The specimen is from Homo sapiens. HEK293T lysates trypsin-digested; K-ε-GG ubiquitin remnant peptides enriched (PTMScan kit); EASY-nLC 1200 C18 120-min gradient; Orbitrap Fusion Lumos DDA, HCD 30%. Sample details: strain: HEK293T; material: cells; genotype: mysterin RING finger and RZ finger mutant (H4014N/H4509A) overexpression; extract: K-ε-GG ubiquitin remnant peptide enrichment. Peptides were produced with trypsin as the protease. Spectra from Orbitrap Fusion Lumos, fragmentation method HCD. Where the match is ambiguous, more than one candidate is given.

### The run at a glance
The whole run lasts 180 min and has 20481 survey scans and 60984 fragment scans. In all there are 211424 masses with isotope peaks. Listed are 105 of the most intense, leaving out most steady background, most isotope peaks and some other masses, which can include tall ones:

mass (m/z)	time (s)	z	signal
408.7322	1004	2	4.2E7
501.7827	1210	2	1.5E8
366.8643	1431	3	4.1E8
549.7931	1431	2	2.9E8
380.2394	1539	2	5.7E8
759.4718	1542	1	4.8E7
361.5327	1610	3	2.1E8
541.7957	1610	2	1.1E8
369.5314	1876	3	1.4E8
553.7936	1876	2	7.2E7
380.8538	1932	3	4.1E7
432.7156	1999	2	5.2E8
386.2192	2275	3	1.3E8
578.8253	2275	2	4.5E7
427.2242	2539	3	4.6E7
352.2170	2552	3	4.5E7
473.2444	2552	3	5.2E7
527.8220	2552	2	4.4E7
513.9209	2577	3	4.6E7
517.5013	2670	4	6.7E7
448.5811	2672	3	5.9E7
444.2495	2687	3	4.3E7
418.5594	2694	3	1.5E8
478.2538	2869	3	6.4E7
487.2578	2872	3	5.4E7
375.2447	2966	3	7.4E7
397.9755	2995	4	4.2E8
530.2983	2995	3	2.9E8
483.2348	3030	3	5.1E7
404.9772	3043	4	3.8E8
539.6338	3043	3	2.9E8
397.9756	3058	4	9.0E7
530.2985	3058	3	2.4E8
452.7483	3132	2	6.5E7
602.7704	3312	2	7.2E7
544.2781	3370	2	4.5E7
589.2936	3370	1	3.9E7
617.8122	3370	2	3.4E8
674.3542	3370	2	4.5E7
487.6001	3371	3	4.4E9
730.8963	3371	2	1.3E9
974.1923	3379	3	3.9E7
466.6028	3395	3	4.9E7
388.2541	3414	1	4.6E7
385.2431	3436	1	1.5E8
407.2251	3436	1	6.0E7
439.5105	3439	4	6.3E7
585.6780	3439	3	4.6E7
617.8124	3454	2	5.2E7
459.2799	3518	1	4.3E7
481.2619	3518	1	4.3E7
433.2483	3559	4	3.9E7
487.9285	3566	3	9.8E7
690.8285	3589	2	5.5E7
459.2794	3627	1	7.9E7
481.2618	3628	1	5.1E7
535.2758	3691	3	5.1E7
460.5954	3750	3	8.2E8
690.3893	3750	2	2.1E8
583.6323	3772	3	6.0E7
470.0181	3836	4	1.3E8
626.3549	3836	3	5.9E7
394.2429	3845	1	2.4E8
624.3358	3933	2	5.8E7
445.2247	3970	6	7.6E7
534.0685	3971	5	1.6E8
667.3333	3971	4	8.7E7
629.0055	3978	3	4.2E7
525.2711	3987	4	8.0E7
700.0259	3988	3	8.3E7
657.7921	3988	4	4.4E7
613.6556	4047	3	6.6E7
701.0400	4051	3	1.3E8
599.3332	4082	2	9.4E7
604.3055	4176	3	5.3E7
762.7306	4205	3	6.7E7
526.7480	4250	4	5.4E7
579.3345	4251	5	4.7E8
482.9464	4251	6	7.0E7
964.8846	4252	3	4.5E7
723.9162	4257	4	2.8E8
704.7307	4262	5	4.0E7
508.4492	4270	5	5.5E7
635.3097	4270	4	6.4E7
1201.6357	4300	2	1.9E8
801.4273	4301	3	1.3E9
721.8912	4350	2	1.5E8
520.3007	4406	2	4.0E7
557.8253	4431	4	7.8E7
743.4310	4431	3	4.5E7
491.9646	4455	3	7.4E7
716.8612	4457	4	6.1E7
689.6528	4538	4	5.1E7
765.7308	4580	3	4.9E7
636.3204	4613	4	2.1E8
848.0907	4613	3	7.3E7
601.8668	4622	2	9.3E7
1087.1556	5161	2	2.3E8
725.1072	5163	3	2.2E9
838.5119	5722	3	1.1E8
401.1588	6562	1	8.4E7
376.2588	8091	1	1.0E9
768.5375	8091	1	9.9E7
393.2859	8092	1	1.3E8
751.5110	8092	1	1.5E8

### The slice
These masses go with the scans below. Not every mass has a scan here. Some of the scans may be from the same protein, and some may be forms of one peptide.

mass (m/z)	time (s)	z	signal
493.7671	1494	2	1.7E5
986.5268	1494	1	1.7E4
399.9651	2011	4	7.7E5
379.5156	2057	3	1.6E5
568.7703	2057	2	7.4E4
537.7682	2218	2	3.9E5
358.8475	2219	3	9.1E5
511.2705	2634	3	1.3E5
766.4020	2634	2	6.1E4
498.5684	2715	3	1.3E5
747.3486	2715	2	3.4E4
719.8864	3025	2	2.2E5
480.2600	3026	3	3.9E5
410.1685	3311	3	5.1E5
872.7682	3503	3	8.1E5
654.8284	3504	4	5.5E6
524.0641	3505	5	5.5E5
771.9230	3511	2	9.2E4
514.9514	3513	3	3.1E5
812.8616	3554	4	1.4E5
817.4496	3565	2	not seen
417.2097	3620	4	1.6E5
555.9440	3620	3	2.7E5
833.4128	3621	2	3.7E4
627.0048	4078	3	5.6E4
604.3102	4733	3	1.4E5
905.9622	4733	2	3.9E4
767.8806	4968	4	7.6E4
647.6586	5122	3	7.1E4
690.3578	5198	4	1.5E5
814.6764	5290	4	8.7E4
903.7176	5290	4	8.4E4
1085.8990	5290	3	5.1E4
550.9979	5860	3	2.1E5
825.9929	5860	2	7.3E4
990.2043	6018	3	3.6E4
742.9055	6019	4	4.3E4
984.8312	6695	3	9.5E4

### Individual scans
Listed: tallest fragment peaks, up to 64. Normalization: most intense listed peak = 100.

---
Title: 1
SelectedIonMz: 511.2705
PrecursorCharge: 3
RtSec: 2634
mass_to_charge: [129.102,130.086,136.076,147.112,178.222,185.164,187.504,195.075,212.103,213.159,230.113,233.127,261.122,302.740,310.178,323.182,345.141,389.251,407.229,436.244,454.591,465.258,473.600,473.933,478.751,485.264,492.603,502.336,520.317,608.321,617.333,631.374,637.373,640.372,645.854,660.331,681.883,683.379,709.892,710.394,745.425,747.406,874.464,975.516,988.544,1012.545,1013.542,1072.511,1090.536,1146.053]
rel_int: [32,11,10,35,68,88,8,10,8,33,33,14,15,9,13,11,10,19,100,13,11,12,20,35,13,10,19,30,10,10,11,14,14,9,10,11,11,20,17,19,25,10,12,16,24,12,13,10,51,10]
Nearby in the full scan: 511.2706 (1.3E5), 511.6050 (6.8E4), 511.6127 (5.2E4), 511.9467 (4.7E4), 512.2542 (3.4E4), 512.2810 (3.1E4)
First choice: LVTQDTENELK[GG]K, probability 99%
Fragment ions: 185.164 = a2 | 1090.536 = y8 | 147.112 = y1 | 213.159 = b2 | 129.102 = y1-H2O | 502.336 = y3 | 745.425 = y5 | 389.251 = y2 | 975.516 = y7 | 631.374 = y4 | 874.464 = y6 | 660.331 = y10++ | 130.086 = y1-NH3 | 1072.511 = y8-H2O | 345.141 = internal-TQD

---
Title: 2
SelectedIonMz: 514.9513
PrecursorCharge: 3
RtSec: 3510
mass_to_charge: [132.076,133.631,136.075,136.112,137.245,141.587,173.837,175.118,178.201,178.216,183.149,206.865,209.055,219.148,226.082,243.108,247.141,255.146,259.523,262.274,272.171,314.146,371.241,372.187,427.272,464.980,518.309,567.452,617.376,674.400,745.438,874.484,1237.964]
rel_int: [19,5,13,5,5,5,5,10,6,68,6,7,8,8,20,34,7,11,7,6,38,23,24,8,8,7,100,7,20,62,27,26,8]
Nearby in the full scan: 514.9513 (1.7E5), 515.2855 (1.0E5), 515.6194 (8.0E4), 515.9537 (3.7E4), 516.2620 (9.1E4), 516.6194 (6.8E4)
First choice: NQALK[GG]EAGVFVPR, probability 99%
Fragment ions: 518.309 = y4 | 674.400 = y6 | 272.171 = y2 | 243.108 = b2 | 745.438 = y7 | 874.484 = y8 | 371.241 = y3 | 314.146 = b3 | 226.082 = b2-NH3 | 617.376 = y5 | 255.146 = y2-NH3 | 175.118 = y1 | 372.187 = internal-K[GG]E

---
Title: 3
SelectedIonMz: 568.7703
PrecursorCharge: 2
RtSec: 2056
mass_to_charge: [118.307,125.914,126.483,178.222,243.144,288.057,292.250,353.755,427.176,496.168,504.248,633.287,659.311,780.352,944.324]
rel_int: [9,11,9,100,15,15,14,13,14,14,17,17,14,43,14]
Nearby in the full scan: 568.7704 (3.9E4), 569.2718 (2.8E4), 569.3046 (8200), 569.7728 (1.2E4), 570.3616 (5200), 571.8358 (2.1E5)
First choice: NK[GG]FEEAER, probability 90%
Fragment ions: 780.352 = y6 | 633.287 = b4 | 504.248 = b3

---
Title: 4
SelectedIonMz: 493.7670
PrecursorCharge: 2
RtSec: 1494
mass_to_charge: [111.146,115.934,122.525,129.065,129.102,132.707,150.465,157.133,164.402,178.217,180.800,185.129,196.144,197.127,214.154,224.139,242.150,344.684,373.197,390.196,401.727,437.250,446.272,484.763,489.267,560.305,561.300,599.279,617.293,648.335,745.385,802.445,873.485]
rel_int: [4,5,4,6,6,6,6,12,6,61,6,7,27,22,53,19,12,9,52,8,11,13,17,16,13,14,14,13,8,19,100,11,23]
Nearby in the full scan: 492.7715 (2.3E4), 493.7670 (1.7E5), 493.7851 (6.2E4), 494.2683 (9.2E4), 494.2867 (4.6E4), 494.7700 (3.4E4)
First choice: QLPSDGK[GG]K, probability 90%; else QLPSDGKK[GG], probability 10%
The fragments leave the site open.
Fragment ions (top candidate): 745.385 = y6 | 214.154 = a2 | 373.197 = y6++ | 648.335 = y5 | 224.139 = b2-H2O | 446.272 = y3 | 484.763 = precursor-H2O++ | 561.300 = y4 | 599.279 = internal-PSDGK[GG] | 242.150 = b2 | 129.102 = y1-H2O

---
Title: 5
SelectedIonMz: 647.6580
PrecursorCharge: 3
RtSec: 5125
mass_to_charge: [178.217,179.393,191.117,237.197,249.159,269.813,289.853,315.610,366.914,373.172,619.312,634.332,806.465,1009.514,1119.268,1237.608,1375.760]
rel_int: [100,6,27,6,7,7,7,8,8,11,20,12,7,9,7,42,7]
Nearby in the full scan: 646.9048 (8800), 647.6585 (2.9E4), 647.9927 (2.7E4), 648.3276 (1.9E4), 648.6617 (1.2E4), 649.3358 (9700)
First choice: AFDSGIIPMEFVNK[GG]MK, probability 55%
Fragment ions: 1237.608 = y9 | 191.117 = a2 | 619.312 = y9++ | 634.332 = y4 | 373.172 = internal-DSGI | 1009.514 = y7

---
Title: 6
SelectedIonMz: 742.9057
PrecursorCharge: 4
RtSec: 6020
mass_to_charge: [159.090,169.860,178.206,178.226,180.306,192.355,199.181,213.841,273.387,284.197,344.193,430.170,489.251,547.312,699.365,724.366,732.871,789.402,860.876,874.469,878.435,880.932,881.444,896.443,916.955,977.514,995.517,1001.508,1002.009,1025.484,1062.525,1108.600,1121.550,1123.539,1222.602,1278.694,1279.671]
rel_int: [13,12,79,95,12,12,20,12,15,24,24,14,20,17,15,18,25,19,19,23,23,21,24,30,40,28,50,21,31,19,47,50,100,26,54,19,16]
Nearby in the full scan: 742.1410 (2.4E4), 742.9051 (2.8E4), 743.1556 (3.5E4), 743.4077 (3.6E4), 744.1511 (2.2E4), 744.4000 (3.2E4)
First choice: SALSGHLETVILGLLK[GG]TPAQYDASELK, probability 90%
Fragment ions: 1121.550 = y10 | 1222.602 = y11 | 995.517 = b10 | 1108.600 = b11 | 896.443 = b9 | 977.514 = b10-H2O | 732.871 = y12++ | 284.197 = internal-ILG | 344.193 = internal-K[GG]T | 874.469 = y15++ | 878.435 = b9-H2O | 489.251 = b10-H2O++ | 1278.694 = b13 | 789.402 = y13++ | 724.366 = y12-NH3++ | 547.312 = y5

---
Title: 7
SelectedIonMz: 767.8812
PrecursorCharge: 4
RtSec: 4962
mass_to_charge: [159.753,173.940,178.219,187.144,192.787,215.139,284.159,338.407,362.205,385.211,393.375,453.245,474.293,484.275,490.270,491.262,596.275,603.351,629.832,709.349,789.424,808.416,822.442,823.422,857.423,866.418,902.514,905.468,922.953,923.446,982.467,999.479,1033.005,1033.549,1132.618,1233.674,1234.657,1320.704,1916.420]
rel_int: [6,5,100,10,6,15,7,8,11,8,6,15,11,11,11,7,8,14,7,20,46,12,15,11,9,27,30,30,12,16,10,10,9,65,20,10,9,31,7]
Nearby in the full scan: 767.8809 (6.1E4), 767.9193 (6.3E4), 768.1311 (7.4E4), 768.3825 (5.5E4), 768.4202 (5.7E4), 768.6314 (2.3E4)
First choice: [Acetyl]-STVHEILC[Carbamidomethyl]K[GG]LSLEGDHSTPPSAYGSVK, probability 90%
Fragment ions: 905.468 = y9 | 866.418 = y17++ | 709.349 = b6 | 453.245 = y9++ | 822.442 = b7 | 808.416 = y8 | 922.953 = y18++ | 982.467 = b8 | 857.423 = y17-H2O++ | 596.275 = b5

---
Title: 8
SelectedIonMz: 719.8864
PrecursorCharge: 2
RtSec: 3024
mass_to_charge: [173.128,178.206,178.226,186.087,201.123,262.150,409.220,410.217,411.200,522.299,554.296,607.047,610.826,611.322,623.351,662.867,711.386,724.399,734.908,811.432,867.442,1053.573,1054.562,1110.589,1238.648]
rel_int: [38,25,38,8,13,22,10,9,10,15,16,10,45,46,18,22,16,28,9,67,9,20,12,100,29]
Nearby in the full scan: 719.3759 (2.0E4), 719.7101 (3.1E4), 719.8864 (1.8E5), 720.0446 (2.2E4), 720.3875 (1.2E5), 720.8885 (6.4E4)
First choice: SLQGK[GG]STTLFSR, probability 99%
Fragment ions: 1110.589 = y9 | 811.432 = y7 | 611.322 = b5-NH3 | 610.826 = y10-H2O++ | 173.128 = a2 | 1238.648 = y10 | 724.399 = y6 | 262.150 = y2 | 1053.573 = y8 | 623.351 = y5 | 522.299 = y4 | 201.123 = b2 | 409.220 = y3 | 186.087 = internal-QG

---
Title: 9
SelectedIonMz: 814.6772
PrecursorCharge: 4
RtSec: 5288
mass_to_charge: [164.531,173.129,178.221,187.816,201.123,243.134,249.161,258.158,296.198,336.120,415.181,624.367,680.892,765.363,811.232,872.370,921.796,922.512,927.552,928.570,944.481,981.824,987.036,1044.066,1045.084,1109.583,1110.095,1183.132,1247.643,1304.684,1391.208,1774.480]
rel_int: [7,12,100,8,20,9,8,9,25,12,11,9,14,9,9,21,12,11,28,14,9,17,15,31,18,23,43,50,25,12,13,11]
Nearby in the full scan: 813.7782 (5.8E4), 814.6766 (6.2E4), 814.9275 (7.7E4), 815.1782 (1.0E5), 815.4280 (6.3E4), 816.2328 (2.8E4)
First choice: LSIYGDLEFMNEQK[GG]LNRYPASSLVVVR, probability 90%
Fragment ions: 1183.132 = y19++ | 1044.066 = y17++ | 927.552 = y9 | 1247.643 = y20++ | 296.198 = b3-H2O | 1109.583 = y18++ | 201.123 = b2 | 987.036 = y16++ | 680.892 = y12++ | 173.129 = a2 | 336.120 = internal-YGD | 922.512 = y15++ | 415.181 = internal-GDLE | 243.134 = internal-LE

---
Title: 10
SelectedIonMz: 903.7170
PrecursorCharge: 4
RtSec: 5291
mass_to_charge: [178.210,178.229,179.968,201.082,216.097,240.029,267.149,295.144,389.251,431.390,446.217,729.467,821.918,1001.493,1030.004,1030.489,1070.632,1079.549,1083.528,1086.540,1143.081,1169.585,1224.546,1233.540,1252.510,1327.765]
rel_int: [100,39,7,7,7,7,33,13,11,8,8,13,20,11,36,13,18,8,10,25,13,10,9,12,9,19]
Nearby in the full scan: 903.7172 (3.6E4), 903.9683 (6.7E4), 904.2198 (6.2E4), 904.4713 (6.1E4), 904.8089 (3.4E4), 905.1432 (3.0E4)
First choice: FFVDGQWTHDPSEPIVTSQLGTVNNIIQVK[GG]K, probability 60%
Fragment ions: 267.149 = a2 | 1327.765 = y11 | 1070.632 = y8 | 295.144 = b2 | 729.467 = y5 | 1233.540 = b10 | 389.251 = y2

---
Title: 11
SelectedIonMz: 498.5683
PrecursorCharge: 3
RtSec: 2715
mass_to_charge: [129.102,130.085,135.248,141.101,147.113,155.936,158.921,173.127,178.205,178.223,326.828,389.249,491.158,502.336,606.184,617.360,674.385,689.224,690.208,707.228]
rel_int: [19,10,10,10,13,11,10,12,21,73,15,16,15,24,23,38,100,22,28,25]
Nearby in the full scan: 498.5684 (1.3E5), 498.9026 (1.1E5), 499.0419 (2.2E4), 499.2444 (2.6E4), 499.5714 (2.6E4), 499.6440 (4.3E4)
First choice: C[Carbamidomethyl]NTDDTIGDLK[GG]K, probability 99%
Fragment ions: 674.385 = y5 | 617.360 = y4 | 690.208 = b6-NH3 | 707.228 = b6 | 502.336 = y3 | 606.184 = b5 | 689.224 = b6-H2O | 129.102 = y1-H2O | 389.249 = y2 | 491.158 = b4 | 147.113 = y1 | 130.085 = y1-NH3

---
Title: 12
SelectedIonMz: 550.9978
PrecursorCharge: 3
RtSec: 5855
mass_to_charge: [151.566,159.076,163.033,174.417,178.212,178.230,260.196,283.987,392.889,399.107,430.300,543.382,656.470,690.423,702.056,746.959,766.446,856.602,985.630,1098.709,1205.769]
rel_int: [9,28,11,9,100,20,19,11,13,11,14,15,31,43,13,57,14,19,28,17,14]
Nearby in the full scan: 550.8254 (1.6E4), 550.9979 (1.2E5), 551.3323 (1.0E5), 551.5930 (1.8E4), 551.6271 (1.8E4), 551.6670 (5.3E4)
First choice: SALSGHLETVILGLLK, probability 99%
Fragment ions: 746.959 = y14++ | 690.423 = y13++ | 656.470 = y6 | 159.076 = b2 | 985.630 = y9 | 856.602 = y8 | 260.196 = y2 | 1098.709 = y10 | 543.382 = y5 | 430.300 = y4

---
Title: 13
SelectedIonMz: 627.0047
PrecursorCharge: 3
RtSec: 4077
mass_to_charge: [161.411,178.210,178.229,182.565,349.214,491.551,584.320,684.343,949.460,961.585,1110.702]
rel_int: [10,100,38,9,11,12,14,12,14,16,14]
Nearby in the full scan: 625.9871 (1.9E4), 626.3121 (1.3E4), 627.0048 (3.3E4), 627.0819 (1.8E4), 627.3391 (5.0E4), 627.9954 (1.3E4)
First choice: APEMVNLYSGK[GG]IITTK, probability 55%; else APEMVNLYSGKIITTK[GG], probability 5%
The fragments leave the site open.
Fragment ions (top candidate): 961.585 = y8 | 349.214 = y3

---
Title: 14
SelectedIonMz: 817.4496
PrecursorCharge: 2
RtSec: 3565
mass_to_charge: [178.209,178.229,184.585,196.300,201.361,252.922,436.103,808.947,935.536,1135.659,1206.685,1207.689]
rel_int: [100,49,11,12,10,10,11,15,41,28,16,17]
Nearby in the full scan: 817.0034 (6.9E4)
First choice: LGQEATVGK[GG]ATGFLK, probability 55%; else LGQEATVGKATGFLK[GG], probability 5%
The fragments leave the site open.
Fragment ions (top candidate): 935.536 = y8 | 1135.659 = y10 | 1207.689 = y11 iso1 | 1206.685 = y11 | 808.947 = precursor-NH3++

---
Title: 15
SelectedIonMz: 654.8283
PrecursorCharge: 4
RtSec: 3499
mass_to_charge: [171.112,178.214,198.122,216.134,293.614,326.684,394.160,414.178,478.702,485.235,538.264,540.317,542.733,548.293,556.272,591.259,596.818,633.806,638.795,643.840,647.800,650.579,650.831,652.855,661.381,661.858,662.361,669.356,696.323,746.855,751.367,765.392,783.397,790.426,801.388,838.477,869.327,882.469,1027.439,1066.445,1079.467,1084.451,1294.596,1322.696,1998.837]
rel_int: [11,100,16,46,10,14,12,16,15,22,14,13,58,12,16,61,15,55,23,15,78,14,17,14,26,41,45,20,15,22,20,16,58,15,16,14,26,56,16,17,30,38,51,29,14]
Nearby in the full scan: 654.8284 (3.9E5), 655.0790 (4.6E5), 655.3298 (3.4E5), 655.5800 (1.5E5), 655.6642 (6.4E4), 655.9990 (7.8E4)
First choice: SKTEDHEEAGPLPTK[GG]VNLAHSEI, probability 99%
Fragment ions: 647.800 = b12++ | 591.259 = b11++ | 542.733 = b10++ | 783.397 = y7 | 882.469 = y8 | 1294.596 = b12 | 216.134 = b2 | 662.361 = y11++ iso1 | 661.858 = y11++ | 1084.451 = b10 | 1322.696 = y11 | 638.795 = b12-H2O++ | 485.235 = y4 | 746.855 = b14++ | 669.356 = y6 | 650.831 = precursor-NH3++++ iso1 | 1066.445 = b10-H2O | 556.272 = y5 | 198.122 = b2-H2O | 1027.439 = b9 | 765.392 = y7-H2O | 414.178 = b7++ | 478.702 = b8++ | 696.323 = b13++ | 652.855 = y11-H2O++ | 538.264 = y5-H2O | 650.579 = precursor-NH3++++ | 540.317 = internal-PTK[GG]V

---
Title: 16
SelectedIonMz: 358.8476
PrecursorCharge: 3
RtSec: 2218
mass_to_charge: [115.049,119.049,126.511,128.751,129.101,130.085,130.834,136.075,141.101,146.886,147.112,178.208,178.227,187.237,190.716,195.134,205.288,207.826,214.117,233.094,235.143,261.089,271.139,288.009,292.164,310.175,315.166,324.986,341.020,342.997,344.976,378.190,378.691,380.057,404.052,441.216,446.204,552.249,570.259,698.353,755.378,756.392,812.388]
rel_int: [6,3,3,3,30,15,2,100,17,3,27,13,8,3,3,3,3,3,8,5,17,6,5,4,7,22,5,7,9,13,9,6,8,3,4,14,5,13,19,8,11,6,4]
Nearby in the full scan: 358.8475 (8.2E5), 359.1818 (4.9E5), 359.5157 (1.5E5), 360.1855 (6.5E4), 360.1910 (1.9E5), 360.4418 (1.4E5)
First choice: VYK[GG]EMYK, probability 99%
Fragment ions: 136.075 = immonium Y | 129.101 = y1-H2O | 147.112 = y1 | 310.175 = y2 | 570.259 = y4 | 235.143 = a2 | 130.085 = y1-NH3 | 441.216 = y3 | 552.249 = y4-H2O | 292.164 = y2-H2O | 261.089 = internal-EM | 233.094 = internal-EM-CO | 812.388 = y5

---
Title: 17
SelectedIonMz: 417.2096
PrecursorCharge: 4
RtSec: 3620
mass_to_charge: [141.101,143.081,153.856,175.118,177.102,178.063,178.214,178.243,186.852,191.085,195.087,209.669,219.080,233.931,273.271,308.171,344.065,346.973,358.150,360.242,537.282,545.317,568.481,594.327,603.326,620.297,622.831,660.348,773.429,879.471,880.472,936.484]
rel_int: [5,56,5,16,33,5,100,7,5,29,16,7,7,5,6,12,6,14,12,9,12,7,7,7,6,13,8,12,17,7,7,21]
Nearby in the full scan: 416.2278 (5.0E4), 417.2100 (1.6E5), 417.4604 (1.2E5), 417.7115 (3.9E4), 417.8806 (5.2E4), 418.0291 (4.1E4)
First choice: SMGFIGHYLDQK[GG]R, probability 99%
Fragment ions: 191.085 = a2 | 936.484 = y6 | 773.429 = y5 | 175.118 = y1 | 308.171 = internal-IGH | 358.150 = internal-GHY | 660.348 = y4 | 537.282 = y7++ | 219.080 = b2 | 545.317 = y3

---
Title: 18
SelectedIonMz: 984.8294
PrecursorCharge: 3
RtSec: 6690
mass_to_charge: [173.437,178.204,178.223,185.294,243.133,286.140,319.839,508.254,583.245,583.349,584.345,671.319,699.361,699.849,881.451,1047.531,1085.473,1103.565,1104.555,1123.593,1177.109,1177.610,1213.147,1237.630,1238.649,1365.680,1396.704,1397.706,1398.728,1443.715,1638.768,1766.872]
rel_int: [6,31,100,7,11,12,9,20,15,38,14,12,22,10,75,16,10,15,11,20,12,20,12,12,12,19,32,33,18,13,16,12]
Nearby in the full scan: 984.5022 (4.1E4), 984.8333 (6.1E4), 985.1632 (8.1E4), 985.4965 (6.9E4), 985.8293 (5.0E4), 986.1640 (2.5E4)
First choice: GDLENAFLNLVQC[Carbamidomethyl]IQNK[GG]PLYFADR, probability 90%
Fragment ions: 881.451 = y7 | 1177.610 = y18++ iso1 | 1123.593 = y8 | 508.254 = y4 | 1365.680 = y10 | 583.245 = b6-NH3 | 1103.565 = y17++ | 671.319 = y5 | 1237.630 = y9 | 1177.109 = y18++ | 1766.872 = y13 | 286.140 = b3

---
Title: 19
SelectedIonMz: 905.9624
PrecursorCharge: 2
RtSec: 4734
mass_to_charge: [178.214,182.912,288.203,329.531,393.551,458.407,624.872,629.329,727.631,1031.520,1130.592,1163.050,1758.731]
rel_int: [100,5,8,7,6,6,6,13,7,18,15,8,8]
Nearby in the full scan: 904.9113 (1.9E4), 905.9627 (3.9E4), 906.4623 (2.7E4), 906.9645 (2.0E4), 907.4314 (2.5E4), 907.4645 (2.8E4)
First choice: GSFFK[GG]VTMAVPEDLR, probability 90%
Fragment ions: 1031.520 = y9 | 1130.592 = y10 | 629.329 = y5 | 288.203 = y2

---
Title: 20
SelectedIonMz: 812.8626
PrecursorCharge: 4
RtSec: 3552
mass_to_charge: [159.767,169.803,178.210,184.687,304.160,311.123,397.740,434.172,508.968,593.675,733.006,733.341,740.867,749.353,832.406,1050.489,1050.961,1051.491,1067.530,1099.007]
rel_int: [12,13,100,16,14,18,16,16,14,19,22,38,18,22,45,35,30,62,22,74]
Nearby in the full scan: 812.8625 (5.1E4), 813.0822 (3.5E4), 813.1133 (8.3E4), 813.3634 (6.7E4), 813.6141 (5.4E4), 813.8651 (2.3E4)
First choice: C[Carbamidomethyl]SDVSELSSSPPGPYHQEPYVC[Carbamidomethyl]K[GG]PEER, probability 60%
Fragment ions: 1099.007 = y17++ | 733.341 = y17+++ iso1 | 1050.489 = y16++ | 733.006 = y17+++ | 304.160 = y2

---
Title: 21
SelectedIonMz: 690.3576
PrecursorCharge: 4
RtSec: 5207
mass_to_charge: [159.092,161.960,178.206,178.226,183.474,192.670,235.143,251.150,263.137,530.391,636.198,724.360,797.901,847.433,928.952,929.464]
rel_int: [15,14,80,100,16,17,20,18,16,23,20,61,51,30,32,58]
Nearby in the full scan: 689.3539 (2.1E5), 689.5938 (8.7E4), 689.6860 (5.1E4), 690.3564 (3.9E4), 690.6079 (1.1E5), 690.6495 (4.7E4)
First choice: LGDLNYLIYVFPDRPK[GG]DEVYSK, probability 40%; else LGDLNYLIYVFPDRPKDEVYSK[GG], probability 20%
The fragments leave the site open.
Fragment ions (top candidate): 724.360 = y11++ | 797.901 = y12++ | 928.952 = y14++ | 847.433 = y13++

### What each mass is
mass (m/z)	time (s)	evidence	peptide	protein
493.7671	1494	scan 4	QLPSDGK[GG]K (site uncertain)	ABCC4
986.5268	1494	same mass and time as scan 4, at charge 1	QLPSDGK[GG]K (site uncertain)	ABCC4
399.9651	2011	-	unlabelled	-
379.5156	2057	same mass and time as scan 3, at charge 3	NK[GG]FEEAER	PRKCSH
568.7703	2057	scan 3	NK[GG]FEEAER	PRKCSH
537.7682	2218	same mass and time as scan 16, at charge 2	VYK[GG]EMYK	ANXA2 (or a close relative)
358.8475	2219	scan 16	VYK[GG]EMYK	ANXA2 (or a close relative)
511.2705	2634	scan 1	LVTQDTENELK[GG]K	STAT5B (or a close relative)
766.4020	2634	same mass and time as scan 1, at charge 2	LVTQDTENELK[GG]K	STAT5B (or a close relative)
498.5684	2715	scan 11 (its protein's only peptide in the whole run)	C[Carbamidomethyl]NTDDTIGDLK[GG]K	UBL5 (rests on one peptide)
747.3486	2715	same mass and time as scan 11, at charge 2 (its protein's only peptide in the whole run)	C[Carbamidomethyl]NTDDTIGDLK[GG]K	UBL5 (rests on one peptide)
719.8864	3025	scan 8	SLQGK[GG]STTLFSR	ACLY
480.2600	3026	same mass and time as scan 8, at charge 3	SLQGK[GG]STTLFSR	ACLY
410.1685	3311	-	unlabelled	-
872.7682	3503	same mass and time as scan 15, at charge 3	SKTEDHEEAGPLPTK[GG]VNLAHSEI	TMEM59
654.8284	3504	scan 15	SKTEDHEEAGPLPTK[GG]VNLAHSEI	TMEM59
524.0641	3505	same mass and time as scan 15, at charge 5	SKTEDHEEAGPLPTK[GG]VNLAHSEI	TMEM59
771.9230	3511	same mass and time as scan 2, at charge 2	NQALK[GG]EAGVFVPR	ACLY
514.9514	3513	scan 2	NQALK[GG]EAGVFVPR	ACLY
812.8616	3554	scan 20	C[Carbamidomethyl]SDVSELSSSPPGPYHQEPYVC[Carbamidomethyl]K[GG]PEER (uncertain)	PRKAB1, if the peptide is right
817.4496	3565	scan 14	LGQEATVGK[GG]ATGFLK (uncertain)	ACLY, if the peptide is right
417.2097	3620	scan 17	SMGFIGHYLDQK[GG]R	ACLY
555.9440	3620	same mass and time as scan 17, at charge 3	SMGFIGHYLDQK[GG]R	ACLY
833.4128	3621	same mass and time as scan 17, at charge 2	SMGFIGHYLDQK[GG]R	ACLY
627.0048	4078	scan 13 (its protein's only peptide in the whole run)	APEMVNLYSGK[GG]IITTK (uncertain)	AAK1, if the peptide is right (rests on one peptide)
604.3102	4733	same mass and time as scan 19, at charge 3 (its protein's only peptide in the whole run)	GSFFK[GG]VTMAVPEDLR	FXR2 (rests on one peptide)
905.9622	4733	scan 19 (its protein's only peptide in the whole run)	GSFFK[GG]VTMAVPEDLR	FXR2 (rests on one peptide)
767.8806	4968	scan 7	[Acetyl]-STVHEILC[Carbamidomethyl]K[GG]LSLEGDHSTPPSAYGSVK	ANXA2 (or a close relative)
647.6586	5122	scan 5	AFDSGIIPMEFVNK[GG]MK (uncertain)	ACLY, if the peptide is right
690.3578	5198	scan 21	LGDLNYLIYVFPDRPK[GG]DEVYSK (only a guess)	STAT5B, if the peptide is right
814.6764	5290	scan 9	LSIYGDLEFMNEQK[GG]LNRYPASSLVVVR	TMEM59
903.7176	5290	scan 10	FFVDGQWTHDPSEPIVTSQLGTVNNIIQVK[GG]K (uncertain)	PRKAB1, if the peptide is right
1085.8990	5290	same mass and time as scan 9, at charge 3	LSIYGDLEFMNEQK[GG]LNRYPASSLVVVR	TMEM59
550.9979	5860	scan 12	SALSGHLETVILGLLK	ANXA2 (or a close relative)
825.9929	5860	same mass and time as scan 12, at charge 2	SALSGHLETVILGLLK	ANXA2 (or a close relative)
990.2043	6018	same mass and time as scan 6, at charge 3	SALSGHLETVILGLLK[GG]TPAQYDASELK	ANXA2 (or a close relative)
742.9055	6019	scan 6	SALSGHLETVILGLLK[GG]TPAQYDASELK	ANXA2 (or a close relative)
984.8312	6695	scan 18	GDLENAFLNLVQC[Carbamidomethyl]IQNK[GG]PLYFADR	ANXA2

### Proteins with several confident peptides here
- Scans 2, 8 and 17: 3 peptides of ATP-citrate synthase (ACLY, P53396). These scans cover residues 484-495, 776-788 and 1066-1078 of its 1101 residues. Scans 5 and 14 may belong here too.
- Scans 6, 7, 12, 16 and 18: 5 peptides of Annexin A2 (ANXA2, P07355). These scans cover residues 2-28, 89-115, 146-152 and 250-273 of its 339 residues. 4 of the peptides could also come from a close relative.
- Scans 9 and 15: 2 peptides of Transmembrane protein 59 (TMEM59, Q9BXS4). These scans cover residues 274-323 of its 323 residues.